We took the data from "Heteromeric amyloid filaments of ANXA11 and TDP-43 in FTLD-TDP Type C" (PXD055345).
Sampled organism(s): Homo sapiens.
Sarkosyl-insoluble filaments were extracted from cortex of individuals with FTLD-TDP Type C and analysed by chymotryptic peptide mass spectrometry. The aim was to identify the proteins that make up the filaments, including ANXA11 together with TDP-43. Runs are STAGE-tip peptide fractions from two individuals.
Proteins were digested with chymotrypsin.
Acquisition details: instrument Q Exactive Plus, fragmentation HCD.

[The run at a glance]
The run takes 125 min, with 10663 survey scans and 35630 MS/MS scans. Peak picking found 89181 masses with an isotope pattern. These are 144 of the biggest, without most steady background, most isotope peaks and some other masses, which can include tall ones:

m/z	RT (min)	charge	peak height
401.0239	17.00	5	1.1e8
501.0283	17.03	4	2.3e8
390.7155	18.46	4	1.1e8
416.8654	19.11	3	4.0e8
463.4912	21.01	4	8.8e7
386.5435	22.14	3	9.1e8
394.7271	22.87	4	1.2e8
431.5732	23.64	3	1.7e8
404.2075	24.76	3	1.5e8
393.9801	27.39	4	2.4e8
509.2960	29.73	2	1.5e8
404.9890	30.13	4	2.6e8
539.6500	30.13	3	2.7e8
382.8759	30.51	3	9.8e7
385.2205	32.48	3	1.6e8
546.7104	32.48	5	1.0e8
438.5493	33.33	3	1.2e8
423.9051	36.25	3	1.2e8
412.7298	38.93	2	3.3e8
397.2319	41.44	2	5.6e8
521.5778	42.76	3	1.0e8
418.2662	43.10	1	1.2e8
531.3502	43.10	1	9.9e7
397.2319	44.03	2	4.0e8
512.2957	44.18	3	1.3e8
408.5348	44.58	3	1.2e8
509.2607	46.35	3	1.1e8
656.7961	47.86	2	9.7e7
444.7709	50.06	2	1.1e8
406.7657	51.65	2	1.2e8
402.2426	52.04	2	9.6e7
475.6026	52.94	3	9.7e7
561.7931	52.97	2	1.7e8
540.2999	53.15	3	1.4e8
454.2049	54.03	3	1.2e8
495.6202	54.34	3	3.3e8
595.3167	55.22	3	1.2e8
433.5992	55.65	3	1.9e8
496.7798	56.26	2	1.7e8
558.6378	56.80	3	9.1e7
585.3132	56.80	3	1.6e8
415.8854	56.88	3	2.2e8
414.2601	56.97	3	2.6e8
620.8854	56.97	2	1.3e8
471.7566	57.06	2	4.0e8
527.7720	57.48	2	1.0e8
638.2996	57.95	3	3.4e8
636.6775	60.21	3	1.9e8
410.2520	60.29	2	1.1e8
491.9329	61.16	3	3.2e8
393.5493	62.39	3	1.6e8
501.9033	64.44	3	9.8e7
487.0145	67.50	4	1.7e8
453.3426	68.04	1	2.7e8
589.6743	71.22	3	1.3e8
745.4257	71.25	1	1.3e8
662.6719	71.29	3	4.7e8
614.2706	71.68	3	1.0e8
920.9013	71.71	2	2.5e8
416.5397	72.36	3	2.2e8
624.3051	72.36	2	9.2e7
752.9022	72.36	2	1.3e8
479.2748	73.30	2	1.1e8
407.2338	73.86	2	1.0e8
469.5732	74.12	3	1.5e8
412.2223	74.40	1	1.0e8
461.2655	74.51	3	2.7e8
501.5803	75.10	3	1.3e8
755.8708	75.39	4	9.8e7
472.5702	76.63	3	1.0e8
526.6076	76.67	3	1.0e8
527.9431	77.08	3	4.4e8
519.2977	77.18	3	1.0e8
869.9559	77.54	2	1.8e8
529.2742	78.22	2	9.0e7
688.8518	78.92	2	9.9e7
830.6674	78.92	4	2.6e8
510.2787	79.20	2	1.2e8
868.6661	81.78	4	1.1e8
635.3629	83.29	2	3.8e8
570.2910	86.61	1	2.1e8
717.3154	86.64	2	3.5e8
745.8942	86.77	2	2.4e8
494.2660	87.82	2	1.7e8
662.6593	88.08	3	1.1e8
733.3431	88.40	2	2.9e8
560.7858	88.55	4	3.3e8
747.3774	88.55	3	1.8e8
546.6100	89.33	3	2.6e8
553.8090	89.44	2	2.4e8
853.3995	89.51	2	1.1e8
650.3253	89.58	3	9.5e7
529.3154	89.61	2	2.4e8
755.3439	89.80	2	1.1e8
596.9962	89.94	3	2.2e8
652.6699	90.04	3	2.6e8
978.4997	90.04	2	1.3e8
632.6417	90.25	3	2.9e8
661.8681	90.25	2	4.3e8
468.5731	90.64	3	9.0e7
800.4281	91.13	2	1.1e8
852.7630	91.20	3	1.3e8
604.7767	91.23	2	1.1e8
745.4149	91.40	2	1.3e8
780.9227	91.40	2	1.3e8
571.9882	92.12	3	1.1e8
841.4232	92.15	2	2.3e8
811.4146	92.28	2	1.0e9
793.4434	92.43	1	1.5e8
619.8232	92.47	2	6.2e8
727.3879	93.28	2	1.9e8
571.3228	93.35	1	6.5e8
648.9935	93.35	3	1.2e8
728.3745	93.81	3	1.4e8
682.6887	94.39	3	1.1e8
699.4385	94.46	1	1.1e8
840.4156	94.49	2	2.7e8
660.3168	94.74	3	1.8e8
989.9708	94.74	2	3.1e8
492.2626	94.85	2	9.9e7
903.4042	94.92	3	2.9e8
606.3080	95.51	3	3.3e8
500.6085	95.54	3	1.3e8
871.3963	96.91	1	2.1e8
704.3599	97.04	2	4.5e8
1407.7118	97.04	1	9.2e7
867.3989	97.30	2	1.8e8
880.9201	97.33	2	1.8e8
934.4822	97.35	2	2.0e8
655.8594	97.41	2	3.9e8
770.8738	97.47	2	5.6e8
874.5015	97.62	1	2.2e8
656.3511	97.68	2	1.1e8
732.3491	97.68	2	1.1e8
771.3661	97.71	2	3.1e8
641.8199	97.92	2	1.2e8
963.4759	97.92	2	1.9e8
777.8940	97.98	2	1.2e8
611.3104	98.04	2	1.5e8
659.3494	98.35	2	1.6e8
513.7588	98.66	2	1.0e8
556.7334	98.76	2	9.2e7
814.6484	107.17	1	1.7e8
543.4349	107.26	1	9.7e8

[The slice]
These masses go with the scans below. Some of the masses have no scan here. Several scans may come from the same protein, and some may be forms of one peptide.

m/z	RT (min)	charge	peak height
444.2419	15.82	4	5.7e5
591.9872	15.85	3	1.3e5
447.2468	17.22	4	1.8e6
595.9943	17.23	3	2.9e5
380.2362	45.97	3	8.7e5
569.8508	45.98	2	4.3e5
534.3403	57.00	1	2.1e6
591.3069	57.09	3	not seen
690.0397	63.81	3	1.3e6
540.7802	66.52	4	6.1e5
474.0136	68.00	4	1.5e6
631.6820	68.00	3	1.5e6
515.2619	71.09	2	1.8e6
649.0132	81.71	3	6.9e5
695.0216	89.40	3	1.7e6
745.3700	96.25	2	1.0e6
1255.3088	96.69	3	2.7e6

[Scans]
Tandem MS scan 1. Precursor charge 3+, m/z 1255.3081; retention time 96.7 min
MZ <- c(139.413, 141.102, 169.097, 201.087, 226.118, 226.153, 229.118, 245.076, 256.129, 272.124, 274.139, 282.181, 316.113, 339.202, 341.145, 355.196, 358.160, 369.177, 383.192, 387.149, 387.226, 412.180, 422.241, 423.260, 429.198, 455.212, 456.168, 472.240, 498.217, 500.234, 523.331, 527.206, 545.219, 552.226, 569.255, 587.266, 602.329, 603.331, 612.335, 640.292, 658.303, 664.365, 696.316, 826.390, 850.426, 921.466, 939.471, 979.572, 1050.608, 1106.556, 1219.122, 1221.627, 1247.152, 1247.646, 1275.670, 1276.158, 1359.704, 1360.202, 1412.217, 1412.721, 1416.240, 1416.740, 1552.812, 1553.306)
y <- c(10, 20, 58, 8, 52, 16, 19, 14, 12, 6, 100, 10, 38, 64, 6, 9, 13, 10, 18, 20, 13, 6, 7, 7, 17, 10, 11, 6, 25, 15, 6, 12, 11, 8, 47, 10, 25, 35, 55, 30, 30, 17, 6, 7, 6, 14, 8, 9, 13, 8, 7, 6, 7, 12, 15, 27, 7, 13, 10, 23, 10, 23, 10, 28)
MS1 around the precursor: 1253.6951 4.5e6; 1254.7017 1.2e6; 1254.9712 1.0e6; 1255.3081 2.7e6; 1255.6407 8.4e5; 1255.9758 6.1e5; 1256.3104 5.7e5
Candidate: LDEAASAPAIPEGVPTDTKN[Deamidated]KDGVLVDEFGLPQIPAS via the M+1 peak (0.55); LDEAASAPAIPEGVPTDTKNKDGVLVDEFGLPQIPAS via the M+2 peak (0.30)
The 1 Da shift has two readings: isotope or deamidation.
From: Charged multivesicular body protein 5 (CHMP5, Q9NZZ3)
Assignments, assuming the first: 229.12 is b2; 256.13 is y3-H2O; 272.12 is internal EAA; 274.14 is y3; 282.18 is internal PAI; 316.11 is internal DEA; 339.20 is internal LPQ; 355.20 is internal GVPT; 358.16 is b3; 383.19 is internal PEGV; 387.15 is internal DEAA; 387.23 is y4; 429.20 is b4; 472.24 is a5; 500.23 is b5; 569.26 is b6-H2O; 587.27 is b6; 612.34 is y6; 640.29 is b7-H2O; 658.30 is b7; 826.39 is b9; 921.47 is b10-H2O; 939.47 is b10; 1221.63 is y23++; 1412.72 is y27++; 1553.31 is y30++

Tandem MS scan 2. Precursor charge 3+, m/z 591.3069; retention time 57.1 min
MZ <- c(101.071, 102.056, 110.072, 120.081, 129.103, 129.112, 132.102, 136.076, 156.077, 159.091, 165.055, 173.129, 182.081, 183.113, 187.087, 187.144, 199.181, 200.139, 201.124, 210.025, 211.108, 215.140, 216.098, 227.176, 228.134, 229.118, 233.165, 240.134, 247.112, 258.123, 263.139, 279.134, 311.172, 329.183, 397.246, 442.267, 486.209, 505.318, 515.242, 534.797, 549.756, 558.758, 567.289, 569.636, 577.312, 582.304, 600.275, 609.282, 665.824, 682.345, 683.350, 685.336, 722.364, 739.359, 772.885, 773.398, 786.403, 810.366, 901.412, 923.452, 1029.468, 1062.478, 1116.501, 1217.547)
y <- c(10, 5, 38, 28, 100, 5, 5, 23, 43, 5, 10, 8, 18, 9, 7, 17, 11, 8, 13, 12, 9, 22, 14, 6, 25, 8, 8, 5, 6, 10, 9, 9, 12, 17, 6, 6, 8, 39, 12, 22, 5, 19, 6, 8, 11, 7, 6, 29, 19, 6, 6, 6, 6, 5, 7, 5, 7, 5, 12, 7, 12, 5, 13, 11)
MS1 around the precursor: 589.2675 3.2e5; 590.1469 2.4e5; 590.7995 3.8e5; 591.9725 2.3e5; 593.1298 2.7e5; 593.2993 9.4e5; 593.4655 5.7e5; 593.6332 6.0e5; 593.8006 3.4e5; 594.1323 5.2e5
Candidate: INTLITSGADTAKC[Carbamidomethyl]GIH (0.99)
From: Serine/threonine-protein phosphatase 6 regulatory ankyrin repeat subunit B (ANKRD44, Q8N8A2)
Assignments: 110.07 is imm. H; 156.08 is y1; 200.14 is a2; 211.11 is b2-NH3; 216.10 is internal SGA; 228.13 is b2; 311.17 is b3-H2O; 329.18 is b3; 442.27 is b4; 486.21 is y4; 515.24 is y10++; 549.76 is y11-H2O++; 558.76 is y11++; 600.28 is y12-H2O++; 609.28 is y12++; 665.82 is y13++; 685.34 is y6; 722.36 is y14++; 772.89 is y15++; 786.40 is y7; 901.41 is y8; 1029.47 is y10; 1116.50 is y11; 1217.55 is y12

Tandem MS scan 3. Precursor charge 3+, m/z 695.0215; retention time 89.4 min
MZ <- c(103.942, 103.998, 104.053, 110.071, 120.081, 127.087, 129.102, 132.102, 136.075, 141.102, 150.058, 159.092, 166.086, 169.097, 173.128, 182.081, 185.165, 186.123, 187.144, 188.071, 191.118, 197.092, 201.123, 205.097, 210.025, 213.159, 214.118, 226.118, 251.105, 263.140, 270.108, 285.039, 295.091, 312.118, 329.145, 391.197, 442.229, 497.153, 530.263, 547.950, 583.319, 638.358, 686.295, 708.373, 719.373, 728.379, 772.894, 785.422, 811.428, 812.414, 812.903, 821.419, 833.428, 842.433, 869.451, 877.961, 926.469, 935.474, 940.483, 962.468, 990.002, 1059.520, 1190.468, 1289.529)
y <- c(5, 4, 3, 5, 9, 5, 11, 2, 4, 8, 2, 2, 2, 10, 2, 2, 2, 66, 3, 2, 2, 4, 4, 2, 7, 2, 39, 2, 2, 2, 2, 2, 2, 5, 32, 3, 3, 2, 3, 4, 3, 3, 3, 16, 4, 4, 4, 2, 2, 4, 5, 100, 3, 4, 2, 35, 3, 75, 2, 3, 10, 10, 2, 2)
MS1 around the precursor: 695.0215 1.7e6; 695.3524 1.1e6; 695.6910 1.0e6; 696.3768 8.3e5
Candidate: NVDLPESRIPGSNTRLEW (0.90)
From: Rho GTPase-activating protein 39 (ARHGAP39, Q9C0H5)
Assignments: 159.09 is imm. W; 186.12 is a2; 197.09 is b2-NH3; 205.10 is y1; 214.12 is b2; 312.12 is b3-NH3; 329.15 is b3; 442.23 is b4; 530.26 is y9++; 583.32 is internal PESRI; 708.37 is y12++; 772.89 is y13++; 812.41 is y14-H2O++; 812.90 is y14-NH3++; 821.42 is y14++; 869.45 is y15-NH3++; 877.96 is y15++; 926.47 is y16-H2O++; 935.47 is y16++; 962.47 is y8; 1059.52 is y9

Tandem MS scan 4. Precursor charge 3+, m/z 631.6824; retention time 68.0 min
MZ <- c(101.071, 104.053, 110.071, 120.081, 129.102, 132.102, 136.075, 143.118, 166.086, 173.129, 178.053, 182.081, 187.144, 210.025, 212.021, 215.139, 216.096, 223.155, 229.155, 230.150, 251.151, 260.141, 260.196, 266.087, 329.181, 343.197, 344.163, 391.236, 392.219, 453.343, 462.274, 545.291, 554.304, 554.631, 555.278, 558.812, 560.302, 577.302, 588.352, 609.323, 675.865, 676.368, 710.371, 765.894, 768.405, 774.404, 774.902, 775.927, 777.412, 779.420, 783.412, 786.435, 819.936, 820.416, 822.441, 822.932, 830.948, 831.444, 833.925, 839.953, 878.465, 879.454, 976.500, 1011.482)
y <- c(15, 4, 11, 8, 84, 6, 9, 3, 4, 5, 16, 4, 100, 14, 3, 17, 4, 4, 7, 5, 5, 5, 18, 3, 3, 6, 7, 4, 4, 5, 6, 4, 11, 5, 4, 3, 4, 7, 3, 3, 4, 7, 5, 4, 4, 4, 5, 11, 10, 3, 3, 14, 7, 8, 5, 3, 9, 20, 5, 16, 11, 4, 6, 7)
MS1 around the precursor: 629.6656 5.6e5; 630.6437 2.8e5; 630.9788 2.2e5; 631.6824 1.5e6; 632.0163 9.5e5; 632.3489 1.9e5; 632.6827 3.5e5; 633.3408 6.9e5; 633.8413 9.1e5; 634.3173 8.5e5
Candidate: TIQSLKDTKTTVDAMKL (0.99)
From: Charged multivesicular body protein 5 (CHMP5, Q9NZZ3)
Assignments: 101.07 is imm. Q; 104.05 is imm. M; 132.10 is y1; 187.14 is a2; 215.14 is b2; 216.10 is internal QS; 230.15 is internal TK; 260.14 is internal MK; 260.20 is y2; 329.18 is internal IQS; 343.20 is b3; 391.24 is y3; 462.27 is y4; 554.30 is y10++; 558.81 is b10++; 560.30 is y15+++; 577.30 is y5; 675.87 is y12++; 676.37 is y6; 775.93 is y14++; 777.41 is y7; 786.44 is b7; 830.95 is y15-H2O++; 831.44 is y15-NH3++; 839.95 is y15++; 878.47 is y8

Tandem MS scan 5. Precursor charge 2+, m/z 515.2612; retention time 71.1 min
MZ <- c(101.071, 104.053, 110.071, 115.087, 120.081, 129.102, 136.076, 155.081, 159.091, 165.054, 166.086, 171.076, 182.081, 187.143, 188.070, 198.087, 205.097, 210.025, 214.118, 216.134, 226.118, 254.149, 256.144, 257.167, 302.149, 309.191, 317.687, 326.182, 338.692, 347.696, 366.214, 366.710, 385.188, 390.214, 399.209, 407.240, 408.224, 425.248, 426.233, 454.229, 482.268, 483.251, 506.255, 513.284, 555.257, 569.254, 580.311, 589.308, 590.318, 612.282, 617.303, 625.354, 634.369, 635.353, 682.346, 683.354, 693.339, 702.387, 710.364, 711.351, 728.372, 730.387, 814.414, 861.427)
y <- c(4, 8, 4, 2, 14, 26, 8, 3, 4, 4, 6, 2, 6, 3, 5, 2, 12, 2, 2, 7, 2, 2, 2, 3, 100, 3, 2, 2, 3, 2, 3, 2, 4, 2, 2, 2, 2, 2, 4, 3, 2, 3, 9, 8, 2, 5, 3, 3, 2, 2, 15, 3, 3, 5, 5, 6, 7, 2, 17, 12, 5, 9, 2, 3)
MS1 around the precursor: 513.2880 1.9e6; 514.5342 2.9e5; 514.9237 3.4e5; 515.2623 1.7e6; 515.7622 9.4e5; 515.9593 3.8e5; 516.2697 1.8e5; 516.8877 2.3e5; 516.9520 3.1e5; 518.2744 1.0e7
Candidate: QSKVGPMPW (0.90)
From: Ferrochelatase, mitochondrial (FECH, P22830)
Assignments: 101.07 is a1; 104.05 is imm. M; 155.08 is internal GP; 159.09 is imm. W; 198.09 is b2-H2O; 205.10 is y1; 216.13 is internal SK; 254.15 is internal VGP; 302.15 is y2; 326.18 is b3-H2O; 385.19 is internal VGPM; 399.21 is y7-NH3++; 425.25 is b4-H2O; 426.23 is b4-NH3; 482.27 is b5-H2O; 483.25 is b5-NH3; 506.26 is precursor-H2O++; 580.31 is b6-NH3; 710.36 is b7-H2O; 711.35 is b7-NH3; 728.37 is b7; 814.41 is y7

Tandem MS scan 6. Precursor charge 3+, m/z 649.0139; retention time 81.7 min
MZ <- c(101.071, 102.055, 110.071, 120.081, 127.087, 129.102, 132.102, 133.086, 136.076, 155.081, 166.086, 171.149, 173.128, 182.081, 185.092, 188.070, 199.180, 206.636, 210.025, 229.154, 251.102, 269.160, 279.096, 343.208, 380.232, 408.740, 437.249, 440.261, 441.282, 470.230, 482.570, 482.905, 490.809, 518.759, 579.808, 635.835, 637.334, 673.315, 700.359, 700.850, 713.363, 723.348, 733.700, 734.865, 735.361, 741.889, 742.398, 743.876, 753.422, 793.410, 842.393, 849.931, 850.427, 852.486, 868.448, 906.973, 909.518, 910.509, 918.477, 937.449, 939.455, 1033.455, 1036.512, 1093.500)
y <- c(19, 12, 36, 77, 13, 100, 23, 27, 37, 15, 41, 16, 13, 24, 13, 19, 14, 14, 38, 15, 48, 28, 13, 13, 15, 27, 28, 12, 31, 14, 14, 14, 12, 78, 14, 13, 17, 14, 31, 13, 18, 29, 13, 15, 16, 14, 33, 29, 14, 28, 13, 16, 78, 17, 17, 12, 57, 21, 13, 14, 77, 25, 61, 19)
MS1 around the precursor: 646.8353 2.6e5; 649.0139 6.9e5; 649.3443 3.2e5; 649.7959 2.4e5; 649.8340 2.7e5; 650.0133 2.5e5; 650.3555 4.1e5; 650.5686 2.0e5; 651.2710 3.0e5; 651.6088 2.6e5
Candidate: RVSPPLTTGPPEFERVY (0.90)
From: Leukotriene C4 synthase (LTC4S, Q16873)
Assignments: 102.06 is imm. E; 120.08 is b2-NH3++; 136.08 is imm. Y; 182.08 is y1; 269.16 is b5++; 343.21 is b3; 437.25 is y3; 440.26 is b4; 470.23 is y7++; 518.76 is y8++; 713.36 is y5; 793.41 is y14-NH3++; 842.39 is y6; 852.49 is b8; 909.52 is b9; 939.46 is y7; 1036.51 is y8

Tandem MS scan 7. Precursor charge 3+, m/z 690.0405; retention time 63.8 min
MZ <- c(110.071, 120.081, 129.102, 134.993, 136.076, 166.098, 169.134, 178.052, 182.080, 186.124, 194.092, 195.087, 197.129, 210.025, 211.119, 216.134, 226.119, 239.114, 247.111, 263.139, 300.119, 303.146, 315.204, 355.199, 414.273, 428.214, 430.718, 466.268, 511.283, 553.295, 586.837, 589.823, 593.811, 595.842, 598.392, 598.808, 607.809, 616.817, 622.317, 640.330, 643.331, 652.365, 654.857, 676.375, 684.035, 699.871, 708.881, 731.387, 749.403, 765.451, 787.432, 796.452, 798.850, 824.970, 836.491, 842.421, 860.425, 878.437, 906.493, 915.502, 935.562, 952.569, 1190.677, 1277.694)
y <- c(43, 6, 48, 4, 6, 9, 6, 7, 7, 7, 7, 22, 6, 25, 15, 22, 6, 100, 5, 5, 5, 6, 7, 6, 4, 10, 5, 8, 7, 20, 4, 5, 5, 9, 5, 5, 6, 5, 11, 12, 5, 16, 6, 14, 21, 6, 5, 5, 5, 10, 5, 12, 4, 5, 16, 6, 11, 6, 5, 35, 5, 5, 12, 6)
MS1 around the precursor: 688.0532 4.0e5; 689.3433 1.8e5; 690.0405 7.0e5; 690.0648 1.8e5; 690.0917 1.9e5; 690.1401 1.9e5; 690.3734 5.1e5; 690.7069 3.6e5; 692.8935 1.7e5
Candidate: HTPVEGKEPGTVALVSKVGY (0.99)
From: GrpE protein homolog 1, mitochondrial (GRPEL1, Q9HAV7)
Assignments: 110.07 is imm. H; 136.08 is imm. Y; 169.13 is internal PV-CO; 182.08 is y1; 186.12 is internal GK; 197.13 is internal PV; 211.12 is a2; 216.13 is internal SK; 239.11 is b2; 315.20 is internal VSK; 355.20 is internal KEP; 414.27 is internal VSKV; 430.72 is b8-H2O++; 466.27 is y4; 553.30 is y5; 586.84 is y12-H2O++; 595.84 is y12++; 607.81 is b12-H2O++; 616.82 is b12++; 640.33 is internal PVEGKE; 643.33 is b13-H2O++; 652.37 is y6; 684.04 is precursor-H2O+++; 699.87 is b14-H2O++; 708.88 is b14++; 731.39 is b7-H2O; 749.40 is b7; 765.45 is y7; 836.49 is y8; 860.43 is b8-H2O; 878.44 is b8; 906.49 is b18-H2O++; 915.50 is b18++; 935.56 is y9; 1190.68 is y12

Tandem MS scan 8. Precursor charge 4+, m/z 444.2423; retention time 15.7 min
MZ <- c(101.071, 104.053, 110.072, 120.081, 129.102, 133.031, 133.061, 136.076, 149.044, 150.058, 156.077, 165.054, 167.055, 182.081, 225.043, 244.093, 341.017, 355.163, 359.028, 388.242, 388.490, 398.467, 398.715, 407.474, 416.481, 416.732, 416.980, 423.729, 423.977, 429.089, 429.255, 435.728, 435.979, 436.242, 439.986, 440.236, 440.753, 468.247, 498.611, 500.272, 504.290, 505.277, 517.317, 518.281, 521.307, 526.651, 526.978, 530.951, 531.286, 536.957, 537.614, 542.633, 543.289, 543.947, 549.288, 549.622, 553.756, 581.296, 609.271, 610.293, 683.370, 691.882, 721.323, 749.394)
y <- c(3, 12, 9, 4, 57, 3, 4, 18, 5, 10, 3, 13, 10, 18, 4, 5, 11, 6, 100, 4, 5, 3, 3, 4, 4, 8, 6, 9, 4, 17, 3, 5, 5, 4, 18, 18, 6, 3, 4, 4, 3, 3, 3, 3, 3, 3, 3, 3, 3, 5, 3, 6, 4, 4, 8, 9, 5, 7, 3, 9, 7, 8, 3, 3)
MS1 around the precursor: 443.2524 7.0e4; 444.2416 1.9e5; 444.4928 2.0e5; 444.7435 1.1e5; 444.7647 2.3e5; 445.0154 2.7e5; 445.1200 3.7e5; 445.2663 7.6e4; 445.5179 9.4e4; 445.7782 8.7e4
Candidate: KDQIKKMREGPAKNM (0.90)
From: Charged multivesicular body protein 5 (CHMP5, Q9NZZ3)
Assignments: 101.07 is imm. Q; 104.05 is imm. M; 150.06 is y1; 355.16 is b3-NH3; 439.99 is precursor-NH3++++; 440.24 is precursor-NH3++++ M+1; 468.25 is b4-NH3; 504.29 is b13+++; 549.29 is y14+++; 549.62 is y14+++ M+1; 581.30 is y10++; 683.37 is b12-NH3++; 691.88 is b12++

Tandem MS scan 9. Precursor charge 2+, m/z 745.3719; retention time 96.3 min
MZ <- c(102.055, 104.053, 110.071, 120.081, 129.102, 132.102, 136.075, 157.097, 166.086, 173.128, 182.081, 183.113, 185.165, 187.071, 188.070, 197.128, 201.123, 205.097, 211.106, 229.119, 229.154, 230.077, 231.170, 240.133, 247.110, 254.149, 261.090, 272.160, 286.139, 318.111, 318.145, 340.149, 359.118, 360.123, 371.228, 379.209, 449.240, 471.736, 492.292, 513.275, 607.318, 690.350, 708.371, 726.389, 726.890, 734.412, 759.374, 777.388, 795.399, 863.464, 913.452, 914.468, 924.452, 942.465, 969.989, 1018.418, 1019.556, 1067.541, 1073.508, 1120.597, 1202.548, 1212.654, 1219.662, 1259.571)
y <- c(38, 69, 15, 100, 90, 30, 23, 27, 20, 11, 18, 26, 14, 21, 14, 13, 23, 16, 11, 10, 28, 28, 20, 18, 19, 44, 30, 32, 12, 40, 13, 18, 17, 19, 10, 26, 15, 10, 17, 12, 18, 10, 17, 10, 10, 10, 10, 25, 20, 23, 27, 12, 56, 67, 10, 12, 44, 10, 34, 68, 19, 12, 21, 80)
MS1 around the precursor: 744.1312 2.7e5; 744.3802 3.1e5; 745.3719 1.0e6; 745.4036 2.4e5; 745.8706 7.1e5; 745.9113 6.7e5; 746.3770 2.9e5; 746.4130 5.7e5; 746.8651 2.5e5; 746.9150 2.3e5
Candidate: IQHLDTSFMEGVL (0.99)
From: Rho GTPase-activating protein 39 (ARHGAP39, Q9C0H5)
Assignments: 102.06 is imm. E; 104.05 is imm. M; 110.07 is imm. H; 120.08 is imm. F; 132.10 is y1; 231.17 is y2; 286.14 is internal EGV; 318.11 is internal MEG; 379.21 is b3; 471.74 is b8++; 492.29 is b4; 607.32 is b5; 690.35 is b6-H2O; 708.37 is b6; 777.39 is b7-H2O; 795.40 is b7; 914.47 is a8; 924.45 is b8-H2O; 942.47 is b8; 1073.51 is b9; 1202.55 is b10; 1259.57 is b11

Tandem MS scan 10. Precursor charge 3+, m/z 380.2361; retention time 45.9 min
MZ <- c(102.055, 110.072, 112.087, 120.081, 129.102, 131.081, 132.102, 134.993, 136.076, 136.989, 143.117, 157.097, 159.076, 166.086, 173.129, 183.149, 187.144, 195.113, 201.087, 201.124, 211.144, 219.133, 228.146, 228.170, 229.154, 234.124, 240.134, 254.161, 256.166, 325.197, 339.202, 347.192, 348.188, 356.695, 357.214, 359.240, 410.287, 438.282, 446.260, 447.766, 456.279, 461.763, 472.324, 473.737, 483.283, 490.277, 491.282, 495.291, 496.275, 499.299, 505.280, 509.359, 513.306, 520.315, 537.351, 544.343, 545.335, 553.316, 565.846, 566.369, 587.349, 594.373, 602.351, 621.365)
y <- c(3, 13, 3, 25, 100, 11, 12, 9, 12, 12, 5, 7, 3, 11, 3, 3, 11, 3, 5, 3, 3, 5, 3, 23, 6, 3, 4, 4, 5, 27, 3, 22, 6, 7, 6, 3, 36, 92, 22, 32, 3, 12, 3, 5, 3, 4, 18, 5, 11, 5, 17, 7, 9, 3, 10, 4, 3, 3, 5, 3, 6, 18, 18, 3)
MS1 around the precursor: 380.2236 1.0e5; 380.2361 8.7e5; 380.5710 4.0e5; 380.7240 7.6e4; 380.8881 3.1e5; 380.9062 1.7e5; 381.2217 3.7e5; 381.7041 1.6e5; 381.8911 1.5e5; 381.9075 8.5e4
Candidate: RPALVGVVKEA (0.99)
From: GrpE protein homolog 1, mitochondrial (GRPEL1, Q9HAV7)
Assignments: 102.06 is imm. E; 112.09 is imm. R-NH3; 201.09 is y2-H2O; 254.16 is b2; 256.17 is internal VGV; 325.20 is b3; 339.20 is internal VKE-H2O; 347.19 is y3; 357.21 is internal VKE; 410.29 is a4; 438.28 is b4; 446.26 is y4; 456.28 is internal VVKE; 483.28 is y10-NH3++; 509.36 is a5; 537.35 is b5; 545.34 is y5; 594.37 is b6; 602.35 is y6

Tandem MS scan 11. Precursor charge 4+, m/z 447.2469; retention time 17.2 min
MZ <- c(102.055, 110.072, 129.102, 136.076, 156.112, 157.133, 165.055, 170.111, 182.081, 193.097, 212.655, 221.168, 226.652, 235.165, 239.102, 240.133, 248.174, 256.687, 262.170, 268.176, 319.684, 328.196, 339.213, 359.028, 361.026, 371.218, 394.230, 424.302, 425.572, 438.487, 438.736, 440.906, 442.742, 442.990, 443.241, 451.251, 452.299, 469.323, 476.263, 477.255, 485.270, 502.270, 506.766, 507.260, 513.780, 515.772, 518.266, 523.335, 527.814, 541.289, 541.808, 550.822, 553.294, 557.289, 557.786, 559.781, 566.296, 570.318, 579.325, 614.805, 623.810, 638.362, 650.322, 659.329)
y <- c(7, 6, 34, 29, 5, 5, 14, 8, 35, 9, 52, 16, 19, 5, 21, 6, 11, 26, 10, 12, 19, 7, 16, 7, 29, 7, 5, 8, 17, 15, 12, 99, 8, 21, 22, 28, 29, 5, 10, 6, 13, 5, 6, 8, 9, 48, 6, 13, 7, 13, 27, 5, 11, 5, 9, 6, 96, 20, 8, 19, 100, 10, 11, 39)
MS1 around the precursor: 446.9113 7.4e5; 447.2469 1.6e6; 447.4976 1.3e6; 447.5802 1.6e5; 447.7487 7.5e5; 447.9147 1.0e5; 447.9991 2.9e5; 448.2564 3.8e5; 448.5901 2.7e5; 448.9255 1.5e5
Candidate: KRALADTENLRQRSQ (0.99)
From: GrpE protein homolog 1, mitochondrial (GRPEL1, Q9HAV7)
Assignments: 102.06 is imm. E; 170.11 is b3-NH3++; 226.65 is b4-NH3++; 235.17 is b4++; 262.17 is b5-NH3++; 268.18 is b2-NH3; 319.68 is b6-NH3++; 328.20 is b6++; 339.21 is b3-NH3; 394.23 is y6++; 442.74 is precursor-H2O++++; 442.99 is precursor-NH3++++; 443.24 is b8++; 451.25 is y7++; 452.30 is b4-NH3; 469.32 is b4; 506.77 is y8-H2O++; 507.26 is y8-NH3++; 515.77 is y8++; 518.27 is y4; 523.34 is b5-NH3; 553.29 is y14+++; 557.29 is y9-H2O++; 557.79 is y9-NH3++; 566.30 is y9++; 614.81 is y10-H2O++; 623.81 is y10++; 638.36 is b6-NH3; 650.32 is y11-H2O++; 659.33 is y11++

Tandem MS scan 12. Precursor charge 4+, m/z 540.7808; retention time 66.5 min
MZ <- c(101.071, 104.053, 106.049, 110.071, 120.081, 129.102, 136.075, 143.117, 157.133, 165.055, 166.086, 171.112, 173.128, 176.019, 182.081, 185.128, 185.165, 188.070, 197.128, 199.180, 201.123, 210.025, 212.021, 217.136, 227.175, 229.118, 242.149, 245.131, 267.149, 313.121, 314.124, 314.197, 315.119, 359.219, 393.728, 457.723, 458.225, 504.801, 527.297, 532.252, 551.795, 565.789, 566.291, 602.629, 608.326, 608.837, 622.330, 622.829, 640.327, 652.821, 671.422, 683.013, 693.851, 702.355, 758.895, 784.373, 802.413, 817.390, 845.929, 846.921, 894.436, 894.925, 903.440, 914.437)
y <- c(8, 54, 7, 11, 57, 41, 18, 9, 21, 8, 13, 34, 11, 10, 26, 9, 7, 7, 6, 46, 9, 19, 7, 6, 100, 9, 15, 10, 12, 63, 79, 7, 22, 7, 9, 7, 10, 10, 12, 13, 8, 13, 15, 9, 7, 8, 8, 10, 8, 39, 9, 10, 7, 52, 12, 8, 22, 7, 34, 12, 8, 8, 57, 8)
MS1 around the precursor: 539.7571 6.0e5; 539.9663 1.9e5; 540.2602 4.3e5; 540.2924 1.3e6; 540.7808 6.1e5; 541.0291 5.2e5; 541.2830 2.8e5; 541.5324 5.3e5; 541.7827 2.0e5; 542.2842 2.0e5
Candidate: LGAIDSSIVSC[Carbamidomethyl]RDDKGRTPL (0.99)
From: Serine/threonine-protein phosphatase 6 regulatory ankyrin repeat subunit B (ANKRD44, Q8N8A2)
Assignments: 143.12 is a2; 171.11 is b2; 242.15 is b3; 393.73 is y7++; 602.63 is y16+++; 640.33 is y17+++; 652.82 is y11++; 671.42 is y6; 683.01 is y19+++; 693.85 is y12-NH3++; 702.36 is y12++; 758.90 is y13++; 802.41 is y14++; 845.93 is y15++; 894.44 is y16-H2O++; 894.93 is y16-NH3++; 903.44 is y16++

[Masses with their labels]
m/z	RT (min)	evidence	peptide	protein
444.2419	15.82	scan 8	KDQIKKMREGPAKNM	CHMP5
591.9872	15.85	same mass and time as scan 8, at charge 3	KDQIKKMREGPAKNM	CHMP5
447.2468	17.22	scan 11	KRALADTENLRQRSQ	GRPEL1
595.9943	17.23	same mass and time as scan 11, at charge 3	KRALADTENLRQRSQ	GRPEL1
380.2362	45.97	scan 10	RPALVGVVKEA	GRPEL1
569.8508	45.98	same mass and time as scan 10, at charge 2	RPALVGVVKEA	GRPEL1
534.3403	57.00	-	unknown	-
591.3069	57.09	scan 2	INTLITSGADTAKC[Carbamidomethyl]GIH	ANKRD44
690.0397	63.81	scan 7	HTPVEGKEPGTVALVSKVGY	GRPEL1
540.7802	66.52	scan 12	LGAIDSSIVSC[Carbamidomethyl]RDDKGRTPL	ANKRD44
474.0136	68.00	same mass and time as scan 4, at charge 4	TIQSLKDTKTTVDAMKL	CHMP5
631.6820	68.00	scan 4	TIQSLKDTKTTVDAMKL	CHMP5
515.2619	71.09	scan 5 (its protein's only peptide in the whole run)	QSKVGPMPW	FECH (rests on one peptide)
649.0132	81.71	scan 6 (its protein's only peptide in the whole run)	RVSPPLTTGPPEFERVY	LTC4S (rests on one peptide)
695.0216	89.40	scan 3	NVDLPESRIPGSNTRLEW	ARHGAP39
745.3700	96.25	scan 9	IQHLDTSFMEGVL	ARHGAP39
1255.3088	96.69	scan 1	LDEAASAPAIPEGVPTDTKN[Deamidated]KDGVLVDEFGLPQIPAS via the M+1 peak (uncertain)	CHMP5

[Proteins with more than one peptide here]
- Scans 1, 4 and 8: 3 peptides of Charged multivesicular body protein 5 (CHMP5, Q9NZZ3). These scans cover residues 46-60, 95-111 and 183-219 of its 219 residues.
- Scans 2 and 12: 2 peptides of Serine/threonine-protein phosphatase 6 regulatory ankyrin repeat subunit B (ANKRD44, Q8N8A2). These scans cover residues 355-371 and 824-843 of its 993 residues.
- Scans 3 and 9: 2 peptides of Rho GTPase-activating protein 39 (ARHGAP39, Q9C0H5). These scans cover residues 13-30 and 1071-1083 of its 1083 residues.
- Scans 7, 10 and 11: 3 peptides of GrpE protein homolog 1, mitochondrial (GRPEL1, Q9HAV7). These scans cover residues 79-93, 180-199 and 207-217 of its 217 residues.